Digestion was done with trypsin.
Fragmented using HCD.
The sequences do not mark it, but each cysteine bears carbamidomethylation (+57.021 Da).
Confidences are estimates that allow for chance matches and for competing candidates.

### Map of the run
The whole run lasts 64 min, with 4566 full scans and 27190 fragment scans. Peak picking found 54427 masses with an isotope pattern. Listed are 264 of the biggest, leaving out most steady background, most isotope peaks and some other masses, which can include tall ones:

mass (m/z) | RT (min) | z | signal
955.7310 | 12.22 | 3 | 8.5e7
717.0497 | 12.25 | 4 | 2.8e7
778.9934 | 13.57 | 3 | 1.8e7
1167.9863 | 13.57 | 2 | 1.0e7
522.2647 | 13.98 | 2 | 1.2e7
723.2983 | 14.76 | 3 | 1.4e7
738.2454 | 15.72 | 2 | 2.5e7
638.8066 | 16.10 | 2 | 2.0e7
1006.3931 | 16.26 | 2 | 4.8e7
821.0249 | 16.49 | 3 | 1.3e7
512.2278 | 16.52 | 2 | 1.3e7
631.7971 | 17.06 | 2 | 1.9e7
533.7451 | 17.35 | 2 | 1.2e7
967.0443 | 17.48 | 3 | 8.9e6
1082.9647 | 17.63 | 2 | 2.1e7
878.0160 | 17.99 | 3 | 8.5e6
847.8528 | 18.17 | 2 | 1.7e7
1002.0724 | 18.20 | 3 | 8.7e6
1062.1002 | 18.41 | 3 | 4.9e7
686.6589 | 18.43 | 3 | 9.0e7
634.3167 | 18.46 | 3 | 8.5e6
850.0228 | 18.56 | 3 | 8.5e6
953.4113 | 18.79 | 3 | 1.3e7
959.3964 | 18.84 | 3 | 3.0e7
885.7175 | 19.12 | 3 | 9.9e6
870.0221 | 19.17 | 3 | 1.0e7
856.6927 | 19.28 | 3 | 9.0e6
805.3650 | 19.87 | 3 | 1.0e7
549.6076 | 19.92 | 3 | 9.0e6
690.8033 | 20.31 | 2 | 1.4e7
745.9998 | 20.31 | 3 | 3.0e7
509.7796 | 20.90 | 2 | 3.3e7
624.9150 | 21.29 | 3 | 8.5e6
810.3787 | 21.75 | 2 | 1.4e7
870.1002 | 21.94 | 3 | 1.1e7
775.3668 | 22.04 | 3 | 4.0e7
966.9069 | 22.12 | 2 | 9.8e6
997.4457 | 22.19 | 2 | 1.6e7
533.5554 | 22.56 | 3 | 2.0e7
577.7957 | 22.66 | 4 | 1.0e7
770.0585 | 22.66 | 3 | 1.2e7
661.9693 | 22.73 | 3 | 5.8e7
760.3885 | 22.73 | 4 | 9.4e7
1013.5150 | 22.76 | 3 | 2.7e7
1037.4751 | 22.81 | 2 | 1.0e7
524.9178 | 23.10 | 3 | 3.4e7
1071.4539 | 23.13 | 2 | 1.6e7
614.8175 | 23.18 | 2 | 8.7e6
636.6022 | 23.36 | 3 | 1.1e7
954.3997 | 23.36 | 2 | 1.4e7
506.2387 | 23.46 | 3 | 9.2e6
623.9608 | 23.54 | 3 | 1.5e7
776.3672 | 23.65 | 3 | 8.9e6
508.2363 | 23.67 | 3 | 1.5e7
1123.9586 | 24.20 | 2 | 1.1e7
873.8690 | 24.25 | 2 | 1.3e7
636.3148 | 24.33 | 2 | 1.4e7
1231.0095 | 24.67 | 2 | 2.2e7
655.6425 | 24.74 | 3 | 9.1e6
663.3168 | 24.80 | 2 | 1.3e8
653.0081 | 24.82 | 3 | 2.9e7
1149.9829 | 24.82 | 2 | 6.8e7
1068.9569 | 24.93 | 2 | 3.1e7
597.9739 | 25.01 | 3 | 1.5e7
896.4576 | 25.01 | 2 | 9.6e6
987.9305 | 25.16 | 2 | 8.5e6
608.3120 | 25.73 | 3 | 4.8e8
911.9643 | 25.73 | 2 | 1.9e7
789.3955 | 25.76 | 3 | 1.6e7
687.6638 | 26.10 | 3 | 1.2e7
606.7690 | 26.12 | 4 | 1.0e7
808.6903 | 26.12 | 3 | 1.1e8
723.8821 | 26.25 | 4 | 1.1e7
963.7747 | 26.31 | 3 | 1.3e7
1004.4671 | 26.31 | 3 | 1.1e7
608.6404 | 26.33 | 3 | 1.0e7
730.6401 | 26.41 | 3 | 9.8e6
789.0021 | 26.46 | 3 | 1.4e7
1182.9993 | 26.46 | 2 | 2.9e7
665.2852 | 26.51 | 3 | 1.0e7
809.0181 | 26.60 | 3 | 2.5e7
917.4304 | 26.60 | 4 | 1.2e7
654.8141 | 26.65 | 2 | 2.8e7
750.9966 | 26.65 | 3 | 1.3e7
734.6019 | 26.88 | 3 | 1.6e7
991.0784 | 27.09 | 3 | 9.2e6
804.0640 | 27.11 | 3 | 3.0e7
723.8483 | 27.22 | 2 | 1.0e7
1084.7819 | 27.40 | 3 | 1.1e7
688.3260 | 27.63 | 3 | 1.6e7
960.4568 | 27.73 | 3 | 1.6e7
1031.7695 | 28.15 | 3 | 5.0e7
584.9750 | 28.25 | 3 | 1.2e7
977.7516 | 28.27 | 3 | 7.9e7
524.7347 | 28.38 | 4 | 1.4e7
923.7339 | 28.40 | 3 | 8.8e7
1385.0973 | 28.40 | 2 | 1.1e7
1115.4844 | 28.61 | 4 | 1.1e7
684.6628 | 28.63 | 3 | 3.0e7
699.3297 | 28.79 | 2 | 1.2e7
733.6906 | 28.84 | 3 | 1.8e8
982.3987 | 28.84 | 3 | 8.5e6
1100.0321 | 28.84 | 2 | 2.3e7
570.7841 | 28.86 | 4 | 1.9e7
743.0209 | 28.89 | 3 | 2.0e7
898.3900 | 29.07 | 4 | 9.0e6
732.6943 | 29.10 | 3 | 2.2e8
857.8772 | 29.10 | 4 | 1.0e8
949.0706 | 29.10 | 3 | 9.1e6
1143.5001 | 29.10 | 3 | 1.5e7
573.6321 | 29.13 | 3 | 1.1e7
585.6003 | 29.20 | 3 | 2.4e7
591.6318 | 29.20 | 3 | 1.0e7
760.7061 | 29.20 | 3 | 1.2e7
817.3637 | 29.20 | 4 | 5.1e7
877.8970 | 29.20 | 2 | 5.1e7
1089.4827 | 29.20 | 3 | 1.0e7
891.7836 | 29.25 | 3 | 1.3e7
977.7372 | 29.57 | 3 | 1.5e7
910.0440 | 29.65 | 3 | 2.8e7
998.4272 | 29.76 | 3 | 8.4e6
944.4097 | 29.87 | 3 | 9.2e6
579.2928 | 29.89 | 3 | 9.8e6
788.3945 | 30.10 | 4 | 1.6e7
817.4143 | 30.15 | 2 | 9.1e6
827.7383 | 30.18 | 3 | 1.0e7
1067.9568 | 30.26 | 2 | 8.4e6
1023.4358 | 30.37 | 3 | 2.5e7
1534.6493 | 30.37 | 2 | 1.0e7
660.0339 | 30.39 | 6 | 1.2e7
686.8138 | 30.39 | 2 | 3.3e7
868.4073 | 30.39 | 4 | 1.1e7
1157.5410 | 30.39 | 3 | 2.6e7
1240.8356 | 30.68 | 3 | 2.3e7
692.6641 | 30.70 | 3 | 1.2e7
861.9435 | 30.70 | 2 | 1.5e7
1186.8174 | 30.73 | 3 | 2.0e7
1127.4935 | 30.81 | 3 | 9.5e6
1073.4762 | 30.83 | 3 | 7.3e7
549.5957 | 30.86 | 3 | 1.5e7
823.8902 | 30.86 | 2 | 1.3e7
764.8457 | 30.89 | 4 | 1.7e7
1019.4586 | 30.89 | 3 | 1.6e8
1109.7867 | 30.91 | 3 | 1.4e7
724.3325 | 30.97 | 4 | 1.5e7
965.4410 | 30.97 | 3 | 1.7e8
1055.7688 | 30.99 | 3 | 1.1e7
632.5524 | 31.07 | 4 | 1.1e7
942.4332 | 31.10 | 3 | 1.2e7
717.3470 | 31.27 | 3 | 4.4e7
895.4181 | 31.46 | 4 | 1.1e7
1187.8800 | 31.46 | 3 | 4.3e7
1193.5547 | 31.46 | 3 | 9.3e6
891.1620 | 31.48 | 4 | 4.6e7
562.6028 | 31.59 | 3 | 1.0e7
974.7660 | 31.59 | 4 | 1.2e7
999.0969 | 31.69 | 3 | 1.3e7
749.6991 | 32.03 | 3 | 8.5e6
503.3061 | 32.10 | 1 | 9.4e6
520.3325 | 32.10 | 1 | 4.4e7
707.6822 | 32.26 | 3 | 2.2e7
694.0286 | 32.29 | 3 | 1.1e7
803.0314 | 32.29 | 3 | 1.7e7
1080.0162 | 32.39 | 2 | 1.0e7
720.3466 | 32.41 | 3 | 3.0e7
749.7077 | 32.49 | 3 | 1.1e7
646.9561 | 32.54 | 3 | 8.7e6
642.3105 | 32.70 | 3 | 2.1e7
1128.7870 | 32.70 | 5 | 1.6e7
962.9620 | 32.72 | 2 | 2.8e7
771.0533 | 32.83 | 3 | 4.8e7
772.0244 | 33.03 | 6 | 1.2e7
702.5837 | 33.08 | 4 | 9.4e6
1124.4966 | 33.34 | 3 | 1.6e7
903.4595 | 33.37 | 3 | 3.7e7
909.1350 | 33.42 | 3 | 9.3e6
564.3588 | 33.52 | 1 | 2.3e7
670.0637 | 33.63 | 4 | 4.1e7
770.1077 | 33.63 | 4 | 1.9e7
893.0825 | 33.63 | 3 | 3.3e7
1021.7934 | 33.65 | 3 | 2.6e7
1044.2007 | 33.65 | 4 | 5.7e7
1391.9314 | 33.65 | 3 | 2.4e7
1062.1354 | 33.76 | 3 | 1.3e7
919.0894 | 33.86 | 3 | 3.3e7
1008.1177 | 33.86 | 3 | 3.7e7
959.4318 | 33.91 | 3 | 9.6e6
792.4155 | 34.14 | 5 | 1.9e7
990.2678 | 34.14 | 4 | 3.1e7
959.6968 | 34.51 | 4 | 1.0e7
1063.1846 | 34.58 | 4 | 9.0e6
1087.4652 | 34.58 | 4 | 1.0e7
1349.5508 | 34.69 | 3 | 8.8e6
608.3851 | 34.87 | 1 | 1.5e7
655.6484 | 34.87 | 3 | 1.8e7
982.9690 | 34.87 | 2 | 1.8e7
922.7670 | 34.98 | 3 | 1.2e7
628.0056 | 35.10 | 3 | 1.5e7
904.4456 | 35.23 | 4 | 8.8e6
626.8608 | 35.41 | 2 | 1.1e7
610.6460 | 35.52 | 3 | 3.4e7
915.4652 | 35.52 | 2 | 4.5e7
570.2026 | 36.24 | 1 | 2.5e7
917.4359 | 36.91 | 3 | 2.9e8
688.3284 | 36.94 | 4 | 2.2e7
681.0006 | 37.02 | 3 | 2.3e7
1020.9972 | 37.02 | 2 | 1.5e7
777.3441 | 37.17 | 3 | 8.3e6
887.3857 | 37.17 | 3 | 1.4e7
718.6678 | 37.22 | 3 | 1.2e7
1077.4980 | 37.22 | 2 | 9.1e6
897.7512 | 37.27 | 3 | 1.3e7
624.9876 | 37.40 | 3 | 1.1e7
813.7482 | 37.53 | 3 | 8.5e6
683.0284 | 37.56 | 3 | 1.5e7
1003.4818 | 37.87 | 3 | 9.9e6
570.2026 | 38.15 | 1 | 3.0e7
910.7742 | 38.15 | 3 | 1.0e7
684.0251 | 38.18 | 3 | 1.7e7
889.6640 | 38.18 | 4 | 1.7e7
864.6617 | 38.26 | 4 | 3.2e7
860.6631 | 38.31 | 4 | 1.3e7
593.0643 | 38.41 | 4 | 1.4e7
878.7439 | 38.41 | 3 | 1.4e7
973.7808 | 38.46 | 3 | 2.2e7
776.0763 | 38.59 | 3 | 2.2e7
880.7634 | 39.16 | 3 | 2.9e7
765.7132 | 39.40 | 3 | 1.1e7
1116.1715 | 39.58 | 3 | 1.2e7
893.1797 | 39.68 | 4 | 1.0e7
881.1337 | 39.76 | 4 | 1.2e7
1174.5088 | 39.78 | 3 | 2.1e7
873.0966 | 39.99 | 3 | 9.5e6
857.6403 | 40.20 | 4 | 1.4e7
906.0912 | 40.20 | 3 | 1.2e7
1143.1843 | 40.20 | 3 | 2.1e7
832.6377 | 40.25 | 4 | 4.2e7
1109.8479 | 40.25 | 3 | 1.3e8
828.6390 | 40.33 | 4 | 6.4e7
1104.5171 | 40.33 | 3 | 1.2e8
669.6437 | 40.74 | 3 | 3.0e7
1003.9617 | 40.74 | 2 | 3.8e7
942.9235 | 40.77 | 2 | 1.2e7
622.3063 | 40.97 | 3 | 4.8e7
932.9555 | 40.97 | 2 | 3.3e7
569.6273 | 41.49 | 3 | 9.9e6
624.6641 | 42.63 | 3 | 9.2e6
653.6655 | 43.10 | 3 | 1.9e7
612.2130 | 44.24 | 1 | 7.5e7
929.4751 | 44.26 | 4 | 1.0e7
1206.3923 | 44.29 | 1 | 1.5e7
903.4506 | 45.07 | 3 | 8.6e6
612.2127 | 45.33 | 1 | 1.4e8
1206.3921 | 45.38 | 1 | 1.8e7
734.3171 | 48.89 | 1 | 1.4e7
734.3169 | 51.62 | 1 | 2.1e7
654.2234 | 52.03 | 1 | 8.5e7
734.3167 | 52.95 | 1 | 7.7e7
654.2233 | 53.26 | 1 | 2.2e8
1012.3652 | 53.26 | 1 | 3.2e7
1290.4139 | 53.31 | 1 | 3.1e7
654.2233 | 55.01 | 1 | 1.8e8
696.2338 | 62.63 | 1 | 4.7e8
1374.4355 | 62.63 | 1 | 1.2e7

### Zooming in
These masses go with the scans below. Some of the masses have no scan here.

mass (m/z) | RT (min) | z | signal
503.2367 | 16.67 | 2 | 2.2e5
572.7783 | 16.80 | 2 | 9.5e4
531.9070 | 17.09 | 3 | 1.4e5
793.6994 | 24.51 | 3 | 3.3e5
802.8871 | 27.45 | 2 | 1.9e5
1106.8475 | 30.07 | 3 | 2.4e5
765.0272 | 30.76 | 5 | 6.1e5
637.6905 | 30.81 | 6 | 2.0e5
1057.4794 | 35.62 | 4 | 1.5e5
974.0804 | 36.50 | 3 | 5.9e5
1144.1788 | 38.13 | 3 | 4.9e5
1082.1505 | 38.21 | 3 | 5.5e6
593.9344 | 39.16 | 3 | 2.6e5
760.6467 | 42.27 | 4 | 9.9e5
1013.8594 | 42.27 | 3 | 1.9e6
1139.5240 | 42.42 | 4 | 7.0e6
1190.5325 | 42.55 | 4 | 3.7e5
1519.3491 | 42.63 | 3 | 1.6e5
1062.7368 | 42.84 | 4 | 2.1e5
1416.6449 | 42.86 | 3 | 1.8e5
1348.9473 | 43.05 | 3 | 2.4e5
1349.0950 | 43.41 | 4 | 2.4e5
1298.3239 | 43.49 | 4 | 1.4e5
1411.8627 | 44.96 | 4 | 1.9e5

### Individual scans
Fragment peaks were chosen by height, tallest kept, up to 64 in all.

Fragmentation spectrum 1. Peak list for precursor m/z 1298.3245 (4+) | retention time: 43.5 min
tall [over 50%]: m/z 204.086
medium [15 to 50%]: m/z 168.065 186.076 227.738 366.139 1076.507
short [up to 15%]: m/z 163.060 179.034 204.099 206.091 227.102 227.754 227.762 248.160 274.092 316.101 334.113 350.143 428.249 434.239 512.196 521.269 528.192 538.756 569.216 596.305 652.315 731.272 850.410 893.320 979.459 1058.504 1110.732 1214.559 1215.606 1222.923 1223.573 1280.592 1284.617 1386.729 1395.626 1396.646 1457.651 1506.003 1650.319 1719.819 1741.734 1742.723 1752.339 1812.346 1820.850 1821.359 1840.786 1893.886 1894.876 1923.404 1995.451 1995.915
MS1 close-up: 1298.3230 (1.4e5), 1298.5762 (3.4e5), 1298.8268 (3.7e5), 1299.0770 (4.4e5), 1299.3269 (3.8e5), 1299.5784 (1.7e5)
Ions assigned:
- y2, 248.160
- y3, 434.239
- y4, 521.269
- y5, 652.315
- y7, 850.410
- y8, 979.459
- y9, 1076.507
- y9++, 538.756
- y10, 1223.573
- y11, 1280.592
- y12, 1395.626
- y15, 1741.734
- y16, 1840.786
- b4, 428.249
- y9-H2O, 1058.504
- b6-NH3, 596.305
- ox HexNAc-2H2O, 168.065
- ox HexNAc-H2O, 186.076
- ox HexNAc, 204.086
- ox HexHexNAc, 366.139
- ox HexHexNAcFuc, 512.196
- ox Hex2HexNAc, 528.192
- Y1++, 1820.850
- Y1+Fuc++, 1893.886
- PE internal, 227.102
- y15 13C, 1742.723
- Y1++ 13C, 1821.359
Shortlist:
1) QSIVNATANLGQSVTLVCDADGFPEPTMSWTK plus an N-glycan near 1753 Da; its composition is open - very likely

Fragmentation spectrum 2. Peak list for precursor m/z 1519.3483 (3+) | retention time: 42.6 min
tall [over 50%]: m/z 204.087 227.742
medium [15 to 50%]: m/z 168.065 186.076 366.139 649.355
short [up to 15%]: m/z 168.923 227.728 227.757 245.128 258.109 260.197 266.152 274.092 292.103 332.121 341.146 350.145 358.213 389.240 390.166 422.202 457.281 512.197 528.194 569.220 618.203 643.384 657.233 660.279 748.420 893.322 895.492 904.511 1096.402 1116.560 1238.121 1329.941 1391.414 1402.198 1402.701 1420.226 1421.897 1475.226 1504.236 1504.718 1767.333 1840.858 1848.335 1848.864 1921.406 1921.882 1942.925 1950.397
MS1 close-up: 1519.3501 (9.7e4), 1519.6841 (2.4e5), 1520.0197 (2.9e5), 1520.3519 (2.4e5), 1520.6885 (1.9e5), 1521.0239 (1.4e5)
Ions assigned:
- y2, 260.197
- y3, 389.240
- y5, 649.355
- y6, 748.420
- y7, 895.492
- b2, 258.109
- b6, 660.279
- b10, 1116.560
- b3-H2O, 341.146
- ox HexNAc-2H2O, 168.065
- ox HexNAc-H2O, 186.076
- ox HexNAc, 204.087
- ox HexHexNAc, 366.139
- ox HexHexNAcFuc, 512.197
- ox Hex2HexNAc, 528.194
- Y1++, 1402.198
- Y1+Fuc++, 1475.226
- PF internal, 245.128
- PFL internal, 358.213
- PYE internal, 390.166
- PFLV internal, 457.281
- PFLVVS internal, 643.384
- Y1++ 13C, 1402.701
Shortlist:
1) EQTVSDPFLVVSNTSTFVPYEIK plus an N-glycan near 1956 Da; its composition is open - very likely

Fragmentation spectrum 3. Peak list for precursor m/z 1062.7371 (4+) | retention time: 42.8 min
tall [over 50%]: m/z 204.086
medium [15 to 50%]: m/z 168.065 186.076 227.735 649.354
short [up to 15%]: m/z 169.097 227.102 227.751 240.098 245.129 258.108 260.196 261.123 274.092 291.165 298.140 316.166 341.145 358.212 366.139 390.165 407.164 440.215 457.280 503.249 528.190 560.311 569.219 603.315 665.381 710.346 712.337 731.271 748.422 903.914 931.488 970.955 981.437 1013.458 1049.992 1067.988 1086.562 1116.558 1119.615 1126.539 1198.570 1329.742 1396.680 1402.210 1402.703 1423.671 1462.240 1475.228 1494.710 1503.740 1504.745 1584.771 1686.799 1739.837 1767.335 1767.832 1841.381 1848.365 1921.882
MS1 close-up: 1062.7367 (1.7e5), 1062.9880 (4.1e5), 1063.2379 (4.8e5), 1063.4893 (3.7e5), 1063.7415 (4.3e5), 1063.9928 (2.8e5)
Ions assigned:
- y2, 260.196
- y5, 649.354
- y6, 748.422
- b2, 258.108
- b10, 1116.558
- b2-H2O, 240.098
- b3-H2O, 341.145
- b4-H2O, 440.215
- ox HexNAc-2H2O, 168.065
- ox HexNAc-H2O, 186.076
- ox HexNAc, 204.086
- ox HexHexNAc, 366.139
- ox Hex2HexNAc, 528.190
- Y1+Fuc++, 1475.228
- Y2++, 1503.740
- Y3++, 1584.771
- PF internal, 245.129
- PY internal, 261.123
- PFL internal, 358.212
- PYE internal, 390.165
- PFLV internal, 457.280
- PYEI internal, 503.249
Shortlist:
1) EQTVSDPFLVVSN[+1647.6132]TSTFVPYEIK - very likely

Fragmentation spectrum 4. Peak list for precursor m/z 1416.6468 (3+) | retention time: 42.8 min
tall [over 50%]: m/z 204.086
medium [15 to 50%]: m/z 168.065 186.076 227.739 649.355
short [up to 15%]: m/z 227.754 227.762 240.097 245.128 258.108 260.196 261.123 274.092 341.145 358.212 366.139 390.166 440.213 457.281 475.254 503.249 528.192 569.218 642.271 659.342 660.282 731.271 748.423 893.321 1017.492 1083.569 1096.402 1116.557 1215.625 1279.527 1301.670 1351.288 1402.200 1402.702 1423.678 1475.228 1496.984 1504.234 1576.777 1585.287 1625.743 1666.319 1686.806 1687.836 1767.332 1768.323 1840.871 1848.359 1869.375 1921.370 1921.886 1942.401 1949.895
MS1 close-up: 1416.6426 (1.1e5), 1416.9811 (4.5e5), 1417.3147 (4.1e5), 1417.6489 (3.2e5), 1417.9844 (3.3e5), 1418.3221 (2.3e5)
Ions assigned:
- y2, 260.196
- y5, 649.355
- y6, 748.423
- y9, 1083.569
- b2, 258.108
- b6, 660.282
- b9, 1017.492
- b10, 1116.557
- b11, 1215.625
- b2-H2O, 240.097
- b3-H2O, 341.145
- b4-H2O, 440.213
- b6-H2O, 642.271
- ox HexNAc-2H2O, 168.065
- ox HexNAc-H2O, 186.076
- ox HexNAc, 204.086
- ox HexHexNAc, 366.139
- ox Hex2HexNAc, 528.192
- Y1++, 1402.200
- Y1+Fuc++, 1475.228
- Y2+Fuc++, 1576.777
- PF internal, 245.128
- PY internal, 261.123
- PFL internal, 358.212
- PYE internal, 390.166
- PFLV internal, 457.281
- PYEI internal, 503.249
- Y1++ 13C, 1402.702
Shortlist:
1) EQTVSDPFLVVSN[+1647.6132]TSTFVPYEIK - very likely

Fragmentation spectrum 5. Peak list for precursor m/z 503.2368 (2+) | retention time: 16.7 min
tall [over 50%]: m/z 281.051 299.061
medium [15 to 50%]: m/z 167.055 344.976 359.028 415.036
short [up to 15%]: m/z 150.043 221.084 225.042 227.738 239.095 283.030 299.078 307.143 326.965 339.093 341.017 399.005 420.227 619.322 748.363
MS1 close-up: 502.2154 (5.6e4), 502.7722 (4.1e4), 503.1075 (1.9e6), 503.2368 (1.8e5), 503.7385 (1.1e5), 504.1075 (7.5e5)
Ions assigned:
- y2, 307.143
- y3, 420.227
- y5, 619.322
- y6, 748.363
Shortlist:
1) EQEAQICK - very likely

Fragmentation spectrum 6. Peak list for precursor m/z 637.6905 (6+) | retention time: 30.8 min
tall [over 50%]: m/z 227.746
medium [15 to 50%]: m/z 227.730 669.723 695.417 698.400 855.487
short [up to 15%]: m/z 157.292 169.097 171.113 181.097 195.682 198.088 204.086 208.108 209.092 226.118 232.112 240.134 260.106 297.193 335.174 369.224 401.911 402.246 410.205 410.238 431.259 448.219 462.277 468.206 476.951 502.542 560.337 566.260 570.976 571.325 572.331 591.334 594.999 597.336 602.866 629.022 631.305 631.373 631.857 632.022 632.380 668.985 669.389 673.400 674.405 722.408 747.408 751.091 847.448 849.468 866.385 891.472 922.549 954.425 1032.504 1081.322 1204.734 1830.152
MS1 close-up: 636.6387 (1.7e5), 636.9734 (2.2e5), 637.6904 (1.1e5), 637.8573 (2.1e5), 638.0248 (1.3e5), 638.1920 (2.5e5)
Ions assigned:
- y3, 369.224
- y6, 695.417
- y8, 922.549
- y11+++, 401.911
- y14+++, 476.951
- y17++, 855.487
- y20+++, 669.389
- y21+++, 698.400
- y23+++, 751.091
- b2, 226.118
- b2-H2O, 208.108
- b2-NH3, 209.092
- b5-NH3, 448.219
- b7-H2O, 673.400
- b12-H2O++, 572.331
- PAA internal, 240.134
- KPA internal, 297.193
- PPSQ internal, 410.205
- KPPS internal, 410.238
- y11+++ 13C, 402.246
- y20+++ 13C, 669.723
Shortlist:
1) QPPAALIKPASSPPSQSASPAKPPSPGAPALQVPTKPPR - very likely

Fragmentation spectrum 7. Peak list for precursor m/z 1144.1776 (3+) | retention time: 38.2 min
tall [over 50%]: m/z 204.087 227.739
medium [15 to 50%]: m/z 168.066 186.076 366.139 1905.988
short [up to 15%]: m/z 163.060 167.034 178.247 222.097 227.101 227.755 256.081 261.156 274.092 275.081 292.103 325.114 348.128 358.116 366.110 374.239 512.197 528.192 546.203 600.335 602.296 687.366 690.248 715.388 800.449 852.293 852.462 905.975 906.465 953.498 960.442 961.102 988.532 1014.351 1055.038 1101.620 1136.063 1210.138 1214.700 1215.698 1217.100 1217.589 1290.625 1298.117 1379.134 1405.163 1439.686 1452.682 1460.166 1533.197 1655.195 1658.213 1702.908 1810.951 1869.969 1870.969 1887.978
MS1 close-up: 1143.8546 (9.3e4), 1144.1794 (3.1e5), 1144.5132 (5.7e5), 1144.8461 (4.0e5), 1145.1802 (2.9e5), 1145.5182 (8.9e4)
Ions assigned:
- y3, 261.156
- y4, 374.239
- y6, 600.335
- y7, 687.366
- y8, 800.449
- y10, 988.532
- y11, 1101.620
- y12, 1214.700
- b2, 275.081
- b5, 602.296
- b6, 715.388
- b3-H2O, 358.116
- ox HexNAc-2H2O, 168.066
- ox HexNAc-H2O, 186.076
- ox HexNAc, 204.087
- ox HexHexNAc, 366.139
- ox HexHexNAcFuc, 512.197
- ox Hex2HexNAc, 528.192
- Y1++, 953.498
- Y2++, 1055.038
- Y3++, 1136.063
- Y5++, 1298.117
- Y0, 1702.908
- Y1, 1905.988
- PE internal, 227.101
- y12 13C, 1215.698
Shortlist:
1) NCTLLLSTLSPELGGK with an N-glycan of about 1728 Da, composition not settled - very likely

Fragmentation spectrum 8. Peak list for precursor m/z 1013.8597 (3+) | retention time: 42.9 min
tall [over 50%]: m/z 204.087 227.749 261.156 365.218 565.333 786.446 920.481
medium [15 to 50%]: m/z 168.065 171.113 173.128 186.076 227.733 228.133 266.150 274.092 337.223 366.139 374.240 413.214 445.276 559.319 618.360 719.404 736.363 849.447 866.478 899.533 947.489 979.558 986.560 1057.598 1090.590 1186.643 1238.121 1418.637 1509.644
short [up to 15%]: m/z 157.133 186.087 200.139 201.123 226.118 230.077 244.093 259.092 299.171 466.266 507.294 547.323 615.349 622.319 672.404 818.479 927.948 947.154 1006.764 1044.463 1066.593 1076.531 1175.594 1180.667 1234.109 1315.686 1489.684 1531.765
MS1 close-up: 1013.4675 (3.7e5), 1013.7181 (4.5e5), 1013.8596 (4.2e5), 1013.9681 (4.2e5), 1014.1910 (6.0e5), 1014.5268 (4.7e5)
Ions assigned:
- y2, 261.156
- y3, 374.240
- y4, 445.276
- y5, 559.319
- y6, 672.404
- y7, 786.446
- y8, 899.533
- y9, 986.560
- y10, 1057.598
- y11, 1186.643
- y12, 1315.686
- y14, 1531.765
- y24++, 1238.121
- y28+++, 947.154
- b2, 201.123
- b5, 466.266
- b6, 565.333
- b8, 719.404
- b9, 818.479
- b11, 1066.593
- b6-H2O, 547.323
- a2, 173.128
- PPA internal, 266.150
- LNA internal, 299.171
- VPPA internal, 365.218
- NLNA internal, 413.214
- PGVTFL internal, 615.349
- y28+++ 13C, 947.489
Shortlist:
1) TVPPAVPGVTFLSGGQSEEEASINLNAINK - near certain
Likely interfering peptide: GILGYTEDQVVSCDFNSNSHSSTFDAGAGIALNDNFVK [z=4] - b2 171.113, y4 507.294, y5 622.319, y6 736.363, y7 849.447, y8 920.481, b10 1076.531, y10 1090.590, b11 1175.594

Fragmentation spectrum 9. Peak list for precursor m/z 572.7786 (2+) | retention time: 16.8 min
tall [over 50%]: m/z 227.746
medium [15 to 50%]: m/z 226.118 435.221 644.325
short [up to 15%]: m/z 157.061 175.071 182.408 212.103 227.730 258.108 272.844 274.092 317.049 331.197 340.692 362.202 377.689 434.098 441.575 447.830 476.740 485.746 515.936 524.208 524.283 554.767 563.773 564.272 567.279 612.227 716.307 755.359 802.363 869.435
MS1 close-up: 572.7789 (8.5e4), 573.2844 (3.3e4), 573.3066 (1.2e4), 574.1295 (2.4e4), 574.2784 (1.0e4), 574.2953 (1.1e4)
Ions assigned:
- y3, 331.197
- y6, 644.325
- y8, 869.435
- y8++, 435.221
- y9++, 485.746
- b2, 175.071
- y7-NH3, 755.359
- y7-H2O++, 377.689
- y9-H2O++, 476.740
- b2-H2O, 157.061
- b3-H2O, 258.108
- precursor-H2O++, 563.773
- precursor-H2O++ 13C, 564.272
Shortlist:
1) SSTPQPSEPSK - very likely

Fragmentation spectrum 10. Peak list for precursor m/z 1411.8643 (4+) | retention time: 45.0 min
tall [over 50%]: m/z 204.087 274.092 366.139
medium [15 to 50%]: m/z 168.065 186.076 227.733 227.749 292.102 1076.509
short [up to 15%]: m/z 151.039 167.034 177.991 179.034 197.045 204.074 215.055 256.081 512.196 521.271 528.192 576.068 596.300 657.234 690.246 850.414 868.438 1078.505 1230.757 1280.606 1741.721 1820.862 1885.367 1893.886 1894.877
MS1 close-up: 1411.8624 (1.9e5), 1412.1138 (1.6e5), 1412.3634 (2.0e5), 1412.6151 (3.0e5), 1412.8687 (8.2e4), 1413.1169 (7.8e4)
Ions assigned: none
Shortlist: unknown

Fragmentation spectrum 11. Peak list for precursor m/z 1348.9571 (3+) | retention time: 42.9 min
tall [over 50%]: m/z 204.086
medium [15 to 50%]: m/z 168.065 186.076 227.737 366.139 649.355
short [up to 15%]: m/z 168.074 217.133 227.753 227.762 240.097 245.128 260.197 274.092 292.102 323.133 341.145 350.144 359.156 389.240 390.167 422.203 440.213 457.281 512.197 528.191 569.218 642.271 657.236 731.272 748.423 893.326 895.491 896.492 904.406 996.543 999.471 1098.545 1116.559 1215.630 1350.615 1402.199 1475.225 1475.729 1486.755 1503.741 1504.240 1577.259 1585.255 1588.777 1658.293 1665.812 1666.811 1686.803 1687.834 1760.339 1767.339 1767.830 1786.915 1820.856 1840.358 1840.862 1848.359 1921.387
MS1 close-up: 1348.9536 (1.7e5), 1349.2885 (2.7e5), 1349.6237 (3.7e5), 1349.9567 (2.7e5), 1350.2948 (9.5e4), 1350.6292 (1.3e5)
Ions assigned:
- y2, 260.197
- y3, 389.240
- y5, 649.355
- y6, 748.423
- y7, 895.491
- y8, 996.543
- b3, 359.156
- b8, 904.406
- b10, 1116.559
- b11, 1215.630
- b2-H2O, 240.097
- b3-H2O, 341.145
- b4-H2O, 440.213
- b6-H2O, 642.271
- b9-H2O, 999.471
- b10-H2O, 1098.545
- ox HexNAc-2H2O, 168.065
- ox HexNAc-H2O, 186.076
- ox HexNAc, 204.086
- ox HexHexNAc, 366.139
- ox HexHexNAcFuc, 512.197
- ox Hex2HexNAc, 528.191
- Y1++, 1402.199
- Y1+Fuc++, 1475.225
- Y2++, 1503.741
- PF-CO internal, 217.133
- PF internal, 245.128
- PYE internal, 390.167
- PFLV internal, 457.281
- Y2++ 13C, 1504.240
Shortlist:
1) EQTVSDPFLVVSNTSTFVPYEIK, glycosylated (about 1445 Da of glycan, composition uncertain) - very likely

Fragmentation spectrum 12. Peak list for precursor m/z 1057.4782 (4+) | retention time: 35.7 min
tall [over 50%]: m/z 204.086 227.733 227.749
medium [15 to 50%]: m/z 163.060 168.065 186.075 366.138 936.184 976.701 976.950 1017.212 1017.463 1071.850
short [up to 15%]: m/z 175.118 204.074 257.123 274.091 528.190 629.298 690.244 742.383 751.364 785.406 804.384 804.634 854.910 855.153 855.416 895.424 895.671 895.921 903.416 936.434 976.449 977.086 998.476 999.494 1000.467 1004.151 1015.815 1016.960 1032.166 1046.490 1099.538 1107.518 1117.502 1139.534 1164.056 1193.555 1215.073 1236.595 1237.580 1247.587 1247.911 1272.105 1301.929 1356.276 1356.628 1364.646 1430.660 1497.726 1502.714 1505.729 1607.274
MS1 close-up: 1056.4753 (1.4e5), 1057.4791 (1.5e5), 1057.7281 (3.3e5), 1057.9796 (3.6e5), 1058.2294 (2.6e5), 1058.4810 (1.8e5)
Ions assigned:
- y1, 175.118
- y6, 629.298
- y7, 742.383
- y9, 1000.467
- y10, 1099.538
- y11, 1236.595
- y13, 1364.646
- y14++, 751.364
- y18++, 976.449
- y20++, 1107.518
- y21++, 1164.056
- ox HexNAc-2H2O, 168.065
- ox HexNAc-H2O, 186.075
- ox HexNAc, 204.086
- ox HexHexNAc, 366.138
- ox Hex2HexNAc, 528.190
- Y2++++, 854.910
- Y3++++, 895.424
- Y0+++, 1004.151
- Y1+++, 1071.850
- Y2+++, 1139.534
- Y3+++, 1193.555
- Y4+++, 1247.587
- Y0++, 1505.729
- Y1++, 1607.274
- Y2++++ 13C, 855.153
- y18++ 13C, 976.950
- Y4+++ 13C, 1247.911
Shortlist:
1) LGLANNTLVYFTSDHGAHVEELGPNGER, glycosylated (about 1216 Da of glycan, composition uncertain) - very likely

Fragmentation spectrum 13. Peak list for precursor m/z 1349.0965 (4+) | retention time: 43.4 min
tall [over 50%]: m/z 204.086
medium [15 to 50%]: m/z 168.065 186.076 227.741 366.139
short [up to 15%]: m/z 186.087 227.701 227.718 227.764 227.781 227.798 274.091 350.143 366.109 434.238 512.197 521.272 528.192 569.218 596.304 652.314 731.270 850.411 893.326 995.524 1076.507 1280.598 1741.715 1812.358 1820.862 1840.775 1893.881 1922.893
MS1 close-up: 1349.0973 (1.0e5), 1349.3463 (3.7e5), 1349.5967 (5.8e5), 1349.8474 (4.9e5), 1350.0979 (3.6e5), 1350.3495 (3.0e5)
Ions assigned:
- y3, 434.238
- y4, 521.272
- y5, 652.314
- y7, 850.411
- y9, 1076.507
- y11, 1280.598
- y15, 1741.715
- y16, 1840.775
- b6-NH3, 596.304
- b10-NH3, 995.524
- ox HexNAc-2H2O, 168.065
- ox HexNAc-H2O, 186.076
- ox HexNAc, 204.086
- ox HexHexNAc, 366.139
- ox HexHexNAcFuc, 512.197
- ox Hex2HexNAc, 528.192
- Y1++, 1820.862
- Y1+Fuc++, 1893.881
- NA internal, 186.087
Shortlist:
1) QSIVNATANLGQSVTLVCDADGFPEPTMSWTK with an N-glycan of about 1956 Da, composition not settled - very likely

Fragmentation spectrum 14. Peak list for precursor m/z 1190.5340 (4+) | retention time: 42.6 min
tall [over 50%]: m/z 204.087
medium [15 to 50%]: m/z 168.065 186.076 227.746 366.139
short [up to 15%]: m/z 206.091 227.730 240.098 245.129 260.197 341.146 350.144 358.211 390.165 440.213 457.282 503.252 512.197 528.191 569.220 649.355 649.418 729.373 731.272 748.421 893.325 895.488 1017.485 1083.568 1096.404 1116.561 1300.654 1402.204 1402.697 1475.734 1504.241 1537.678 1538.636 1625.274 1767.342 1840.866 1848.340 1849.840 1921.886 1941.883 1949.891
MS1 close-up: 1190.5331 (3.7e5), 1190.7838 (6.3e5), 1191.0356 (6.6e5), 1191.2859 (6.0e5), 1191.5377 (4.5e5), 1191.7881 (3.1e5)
Ions assigned:
- y2, 260.197
- y5, 649.355
- y6, 748.421
- y7, 895.488
- y9, 1083.568
- b9, 1017.485
- b10, 1116.561
- b2-H2O, 240.098
- b3-H2O, 341.146
- b4-H2O, 440.213
- ox HexNAc-2H2O, 168.065
- ox HexNAc-H2O, 186.076
- ox HexNAc, 204.087
- ox HexHexNAc, 366.139
- ox HexHexNAcFuc, 512.197
- ox Hex2HexNAc, 528.191
- Y0++, 1300.654
- Y1++, 1402.204
- PF internal, 245.129
- PFL internal, 358.211
- PYE internal, 390.165
- PFLV internal, 457.282
- PYEI internal, 503.252
- Y1++ 13C, 1402.697
Shortlist:
1) EQTVSDPFLVVSNTSTFVPYEIK carrying about 2159 Da of N-glycan of unsettled composition - very likely

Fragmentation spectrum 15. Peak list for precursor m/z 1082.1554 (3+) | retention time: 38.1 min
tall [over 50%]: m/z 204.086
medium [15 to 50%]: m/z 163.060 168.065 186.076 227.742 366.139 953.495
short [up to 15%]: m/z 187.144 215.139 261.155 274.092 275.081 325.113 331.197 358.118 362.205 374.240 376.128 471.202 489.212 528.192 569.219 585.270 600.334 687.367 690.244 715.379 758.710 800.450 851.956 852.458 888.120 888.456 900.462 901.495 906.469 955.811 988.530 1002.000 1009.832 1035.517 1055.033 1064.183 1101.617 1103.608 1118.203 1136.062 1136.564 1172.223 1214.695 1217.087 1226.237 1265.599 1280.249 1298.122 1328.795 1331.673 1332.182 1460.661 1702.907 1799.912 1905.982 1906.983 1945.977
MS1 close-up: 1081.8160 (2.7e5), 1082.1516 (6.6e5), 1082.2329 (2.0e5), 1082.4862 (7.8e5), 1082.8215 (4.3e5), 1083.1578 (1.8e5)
Ions assigned:
- y3, 261.155
- y4, 374.240
- y6, 600.334
- y7, 687.367
- y8, 800.450
- y9, 901.495
- y10, 988.530
- y11, 1101.617
- y12, 1214.695
- b2, 275.081
- b3, 376.128
- b4, 489.212
- b6, 715.379
- b3-H2O, 358.118
- b4-H2O, 471.202
- b5-NH3, 585.270
- ox HexNAc-2H2O, 168.065
- ox HexNAc-H2O, 186.076
- ox HexNAc, 204.086
- ox HexHexNAc, 366.139
- ox Hex2HexNAc, 528.192
- Y0++, 851.956
- Y1++, 953.495
- Y2++, 1055.033
- Y3++, 1136.062
- Y4++, 1217.087
- Y5++, 1298.122
- Y0, 1702.907
- Y1, 1905.982
- TL-CO internal, 187.144
- TL internal, 215.139
- Y0++ 13C, 852.458
- Y3++ 13C, 1136.564
- Y1 13C, 1906.983
Shortlist:
1) N[+1540.5285]CTLLLSTLSPELGGK via the M+1 peak - very likely

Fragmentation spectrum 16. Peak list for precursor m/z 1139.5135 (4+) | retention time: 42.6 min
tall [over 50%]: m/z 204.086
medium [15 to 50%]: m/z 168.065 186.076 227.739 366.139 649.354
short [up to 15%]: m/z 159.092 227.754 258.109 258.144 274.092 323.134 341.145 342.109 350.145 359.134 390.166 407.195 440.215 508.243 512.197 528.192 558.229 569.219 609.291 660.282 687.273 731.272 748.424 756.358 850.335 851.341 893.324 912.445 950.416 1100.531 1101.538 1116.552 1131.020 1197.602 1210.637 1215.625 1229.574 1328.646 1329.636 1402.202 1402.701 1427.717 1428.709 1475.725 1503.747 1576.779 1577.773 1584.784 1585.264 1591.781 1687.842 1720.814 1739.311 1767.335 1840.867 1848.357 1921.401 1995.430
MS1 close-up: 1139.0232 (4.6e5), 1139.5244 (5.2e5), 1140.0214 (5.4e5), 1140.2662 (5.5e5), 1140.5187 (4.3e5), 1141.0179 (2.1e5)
Ions assigned:
- y5, 649.354
- y6, 748.424
- b2, 258.109
- b6, 660.282
- b10, 1116.552
- b11, 1215.625
- b3-H2O, 341.145
- b4-H2O, 440.215
- ox HexNAc-2H2O, 168.065
- ox HexNAc-H2O, 186.076
- ox HexNAc, 204.086
- ox NeuAc-H2O, 274.092
- ox HexHexNAc, 366.139
- ox Hex2HexNAc, 528.192
- Y1++, 1402.202
- Y2++, 1503.747
- PYE internal, 390.166
- Y1++ 13C, 1402.701
Shortlist:
1) EQTVSDPFLVVSNTSTFVPYEIK with an N-glycan of about 1955 Da, composition not settled - very likely

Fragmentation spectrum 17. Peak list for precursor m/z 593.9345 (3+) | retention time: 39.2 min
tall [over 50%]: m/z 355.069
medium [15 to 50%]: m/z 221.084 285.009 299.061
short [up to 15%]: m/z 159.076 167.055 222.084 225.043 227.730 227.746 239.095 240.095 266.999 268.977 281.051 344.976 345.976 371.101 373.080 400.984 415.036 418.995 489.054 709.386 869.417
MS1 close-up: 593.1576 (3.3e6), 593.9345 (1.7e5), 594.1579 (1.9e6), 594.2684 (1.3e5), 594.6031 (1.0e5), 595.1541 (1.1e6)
Ions assigned:
- y6, 709.386
- y7, 869.417
- a2, 159.076
Shortlist:
1) DAGYEFDICFTSVQK - toss-up

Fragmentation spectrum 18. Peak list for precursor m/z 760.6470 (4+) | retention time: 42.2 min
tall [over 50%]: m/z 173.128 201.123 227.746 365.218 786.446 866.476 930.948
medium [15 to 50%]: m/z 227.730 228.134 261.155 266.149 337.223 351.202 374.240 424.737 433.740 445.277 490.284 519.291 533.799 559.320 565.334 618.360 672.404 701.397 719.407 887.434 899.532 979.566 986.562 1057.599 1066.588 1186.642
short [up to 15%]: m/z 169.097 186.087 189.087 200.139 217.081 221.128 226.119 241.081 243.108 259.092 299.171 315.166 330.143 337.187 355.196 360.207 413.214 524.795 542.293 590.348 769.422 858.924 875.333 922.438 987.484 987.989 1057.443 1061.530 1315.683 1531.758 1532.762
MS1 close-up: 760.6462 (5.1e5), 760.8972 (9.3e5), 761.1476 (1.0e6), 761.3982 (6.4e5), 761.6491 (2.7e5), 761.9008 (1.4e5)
Same neutral mass as scan 8, in a different charge state. Shared peaks include that scan's y6, y7, y8, y9, y10, y11, y12 and y14.
Ions assigned:
- y2, 261.155
- y3, 374.240
- y4, 445.277
- y5, 559.320
- y6, 672.404
- y7, 786.446
- y8, 899.532
- y9, 986.562
- y10, 1057.599
- y11, 1186.642
- y12, 1315.683
- y14, 1531.758
- y16++, 858.924
- y17++, 887.434
- y18++, 930.948
- y19++, 987.484
- b2, 201.123
- b6, 565.334
- b8, 719.407
- b11, 1066.588
- y5-NH3, 542.293
- y7-NH3, 769.422
- y18-NH3++, 922.438
- b8-H2O, 701.397
- a2, 173.128
- PA internal, 169.097
- GQ internal, 186.087
- SE-CO internal, 189.087
- IN-CO internal, 200.139
- SE internal, 217.081
- IN internal, 228.134
- EE-H2O internal, 241.081
- GGQ internal, 243.108
- EE internal, 259.092
- PPA internal, 266.149
- LNA internal, 299.171
- SIN internal, 315.166
- SGGQ internal, 330.143
- PGVT internal, 355.196
- VPPA internal, 365.218
- NLNA internal, 413.214
- PPAVPG internal, 519.291
- y19++ 13C, 987.989
- y14 13C, 1532.762
Shortlist:
1) TVPPAVPGVTFLSGGQSEEEASINLNAINK - near certain

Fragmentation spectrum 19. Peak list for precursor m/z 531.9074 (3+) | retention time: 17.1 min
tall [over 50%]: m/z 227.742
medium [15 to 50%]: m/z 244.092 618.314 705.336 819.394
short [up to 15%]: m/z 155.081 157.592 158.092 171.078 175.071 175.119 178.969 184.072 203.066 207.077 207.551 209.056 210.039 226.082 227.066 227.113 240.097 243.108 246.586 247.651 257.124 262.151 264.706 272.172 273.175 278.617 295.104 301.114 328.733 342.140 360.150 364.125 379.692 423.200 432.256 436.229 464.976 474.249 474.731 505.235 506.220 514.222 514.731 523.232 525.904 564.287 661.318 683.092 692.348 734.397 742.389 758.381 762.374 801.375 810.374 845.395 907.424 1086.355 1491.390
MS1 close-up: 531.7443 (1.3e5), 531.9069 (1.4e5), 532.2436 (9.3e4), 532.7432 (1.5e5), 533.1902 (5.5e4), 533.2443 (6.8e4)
Ions assigned:
- y1, 175.119
- y2, 262.151
- y4, 505.235
- y7, 758.381
- y7++, 379.692
- b2, 227.066
- b3, 364.125
- y1-NH3, 158.092
- b2-H2O, 209.056
- b2-NH3, 210.039
- precursor-H2O+++, 525.904
Shortlist:
1) [-17.0265]-QDHCKPSPGVNESR - very likely
Likely interfering peptide: DQGGSGEGLSR [z=2] - b2 244.092, b3 301.114, y4 432.256, y8 762.374, y9 819.394

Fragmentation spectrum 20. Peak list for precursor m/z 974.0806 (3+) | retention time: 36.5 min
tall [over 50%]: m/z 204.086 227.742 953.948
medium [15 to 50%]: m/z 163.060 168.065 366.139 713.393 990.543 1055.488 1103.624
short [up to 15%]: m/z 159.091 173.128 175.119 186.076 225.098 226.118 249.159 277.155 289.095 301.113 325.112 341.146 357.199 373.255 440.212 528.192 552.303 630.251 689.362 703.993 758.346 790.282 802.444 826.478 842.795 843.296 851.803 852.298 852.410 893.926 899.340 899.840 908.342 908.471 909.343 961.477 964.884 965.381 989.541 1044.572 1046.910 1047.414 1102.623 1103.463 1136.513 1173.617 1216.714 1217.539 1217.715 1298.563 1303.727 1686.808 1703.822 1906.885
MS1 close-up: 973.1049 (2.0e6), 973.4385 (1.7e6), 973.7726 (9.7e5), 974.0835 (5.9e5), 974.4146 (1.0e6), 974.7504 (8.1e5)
Ions assigned:
- y4, 552.303
- y5, 689.362
- y6, 802.444
- y8, 1044.572
- y9, 1173.617
- b3, 301.113
- b11-NH3, 1298.563
- ox HexNAc-2H2O, 168.065
- ox HexNAc-H2O, 186.076
- ox HexNAc, 204.086
- ox HexHexNAc, 366.139
- ox Hex2HexNAc, 528.192
- Y2+++, 703.993
- Y0++, 852.410
- Y1++, 953.948
- Y2++, 1055.488
- Y3++, 1136.513
- Y4++, 1217.539
- Y0, 1703.822
- Y1, 1906.885
- YL-CO internal, 249.159
- YL internal, 277.155
Shortlist:
1) DN[+1216.4229]ATEEEILHYLEK - very likely

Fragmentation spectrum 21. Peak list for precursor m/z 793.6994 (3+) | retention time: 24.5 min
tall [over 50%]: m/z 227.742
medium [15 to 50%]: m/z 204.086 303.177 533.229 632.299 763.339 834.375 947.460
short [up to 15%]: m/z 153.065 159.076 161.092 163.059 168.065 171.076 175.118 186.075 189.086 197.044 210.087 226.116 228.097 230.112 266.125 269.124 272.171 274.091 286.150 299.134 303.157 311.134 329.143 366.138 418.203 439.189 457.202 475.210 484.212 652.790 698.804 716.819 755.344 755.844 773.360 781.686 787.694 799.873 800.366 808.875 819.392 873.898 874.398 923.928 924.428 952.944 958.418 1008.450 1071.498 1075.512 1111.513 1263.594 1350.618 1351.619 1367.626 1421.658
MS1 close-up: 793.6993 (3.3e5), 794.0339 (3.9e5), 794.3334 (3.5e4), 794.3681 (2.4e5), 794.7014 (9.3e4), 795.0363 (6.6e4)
Ions assigned:
- y1, 175.118
- y2, 303.177
- y3, 418.203
- y4, 533.229
- y5, 632.299
- y6, 763.339
- y7, 834.375
- y8, 947.460
- y9, 1075.512
- y11, 1263.594
- y12, 1350.618
- y13, 1421.658
- y16++, 873.898
- y17++, 924.428
- y18++, 952.944
- b2, 159.076
- b5, 475.210
- b10, 958.418
- b14++, 652.790
- b15++, 716.819
- b16++, 773.360
- b17++, 808.875
- b18++, 874.398
- b19++, 923.928
- y2-NH3, 286.150
- y19-NH3++, 1008.450
- b3-H2O, 228.097
- b4-H2O, 329.143
- b5-H2O, 457.202
- b17-H2O++, 799.873
- b17-NH3++, 800.366
- precursor-H2O+++, 787.694
- TS-CO internal, 161.092
- TS-H2O internal, 171.076
- TS internal, 189.086
- TQ internal, 230.112
- y12 13C, 1351.619
Shortlist:
1) GTSTQGTSTHASSTQLAMVDDQR - near certain

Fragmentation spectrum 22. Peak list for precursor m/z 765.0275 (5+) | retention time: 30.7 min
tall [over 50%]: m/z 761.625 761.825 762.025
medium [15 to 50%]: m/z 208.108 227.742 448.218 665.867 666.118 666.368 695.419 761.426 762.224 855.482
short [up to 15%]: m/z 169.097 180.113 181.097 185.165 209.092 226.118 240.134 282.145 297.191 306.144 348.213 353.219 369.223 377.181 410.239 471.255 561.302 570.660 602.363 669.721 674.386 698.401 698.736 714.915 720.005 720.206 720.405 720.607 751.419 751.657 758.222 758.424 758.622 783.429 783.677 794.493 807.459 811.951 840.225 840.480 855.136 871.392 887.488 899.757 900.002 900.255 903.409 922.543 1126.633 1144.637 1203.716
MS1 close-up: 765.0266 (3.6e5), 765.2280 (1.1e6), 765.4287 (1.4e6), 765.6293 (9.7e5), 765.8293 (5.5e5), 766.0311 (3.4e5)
The same neutral mass as scan 6, in a different charge state and at about the same time. Shared peaks include that scan's b2, y3, y6, y8, y17++ and y21+++.
Ions assigned:
- y3, 369.223
- y6, 695.419
- y6++, 348.213
- y7, 794.493
- y8, 922.543
- y11, 1203.716
- y11++, 602.363
- y14++, 714.915
- y17++, 855.482
- y17+++, 570.660
- y21+++, 698.401
- y26+++, 855.136
- y27+++, 887.488
- y37^5, 720.005
- b2, 226.118
- b2-H2O, 208.108
- b2-NH3, 209.092
- b3-NH3, 306.144
- b4-NH3, 377.181
- b5-NH3, 448.218
- b6-NH3, 561.302
- b7-NH3, 674.386
- b12-NH3, 1144.637
- precursor-H2O^5, 761.426
- precursor-NH3^5, 761.625
- PA internal, 169.097
- PAA internal, 240.134
- SPP internal, 282.145
- KPA internal, 297.191
- PAAL internal, 353.219
- KPPS internal, 410.239
- y21+++ 13C, 698.736
- y37^5 13C, 720.206
- y37^5 13C2, 720.405
- y37^5 13C3, 720.607
- precursor-NH3^5 13C, 761.825
- precursor-NH3^5 13C2, 762.025
- precursor-NH3^5 13C3, 762.224
Shortlist:
1) QPPAALIKPASSPPSQSASPAKPPSPGAPALQVPTKPPR - very likely

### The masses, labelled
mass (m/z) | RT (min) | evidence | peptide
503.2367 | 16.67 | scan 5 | EQEAQICK
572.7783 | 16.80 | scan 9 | SSTPQPSEPSK
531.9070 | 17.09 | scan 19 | [-17.0265]-QDHCKPSPGVNESR
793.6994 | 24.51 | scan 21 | GTSTQGTSTHASSTQLAMVDDQR
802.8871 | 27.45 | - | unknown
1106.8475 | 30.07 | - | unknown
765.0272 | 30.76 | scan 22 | QPPAALIKPASSPPSQSASPAKPPSPGAPALQVPTKPPR
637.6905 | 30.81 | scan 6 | QPPAALIKPASSPPSQSASPAKPPSPGAPALQVPTKPPR
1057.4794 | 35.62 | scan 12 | LGLANNTLVYFTSDHGAHVEELGPNGER plus an N-glycan near 1216 Da; its composition is open
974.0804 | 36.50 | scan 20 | DN[+1216.4229]ATEEEILHYLEK
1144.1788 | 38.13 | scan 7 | NCTLLLSTLSPELGGK with an N-glycan of about 1728 Da, composition not settled
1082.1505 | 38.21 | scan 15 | N[+1540.5285]CTLLLSTLSPELGGK via the M+1 peak
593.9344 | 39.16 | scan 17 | DAGYEFDICFTSVQK (uncertain)
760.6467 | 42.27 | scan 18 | TVPPAVPGVTFLSGGQSEEEASINLNAINK
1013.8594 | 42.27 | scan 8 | TVPPAVPGVTFLSGGQSEEEASINLNAINK
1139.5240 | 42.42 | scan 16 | EQTVSDPFLVVSNTSTFVPYEIK carrying about 1955 Da of N-glycan of unsettled composition
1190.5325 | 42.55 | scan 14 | EQTVSDPFLVVSNTSTFVPYEIK carrying about 2159 Da of N-glycan of unsettled composition
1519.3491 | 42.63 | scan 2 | EQTVSDPFLVVSNTSTFVPYEIK plus an N-glycan near 1956 Da; its composition is open
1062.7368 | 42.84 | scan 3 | EQTVSDPFLVVSN[+1647.6132]TSTFVPYEIK
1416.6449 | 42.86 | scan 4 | EQTVSDPFLVVSN[+1647.6132]TSTFVPYEIK
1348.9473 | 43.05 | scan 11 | EQTVSDPFLVVSNTSTFVPYEIK, glycosylated (about 1445 Da of glycan, composition uncertain)
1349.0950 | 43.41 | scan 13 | QSIVNATANLGQSVTLVCDADGFPEPTMSWTK plus an N-glycan near 1956 Da; its composition is open
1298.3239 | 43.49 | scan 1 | QSIVNATANLGQSVTLVCDADGFPEPTMSWTK carrying about 1753 Da of N-glycan of unsettled composition
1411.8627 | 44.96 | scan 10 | unknown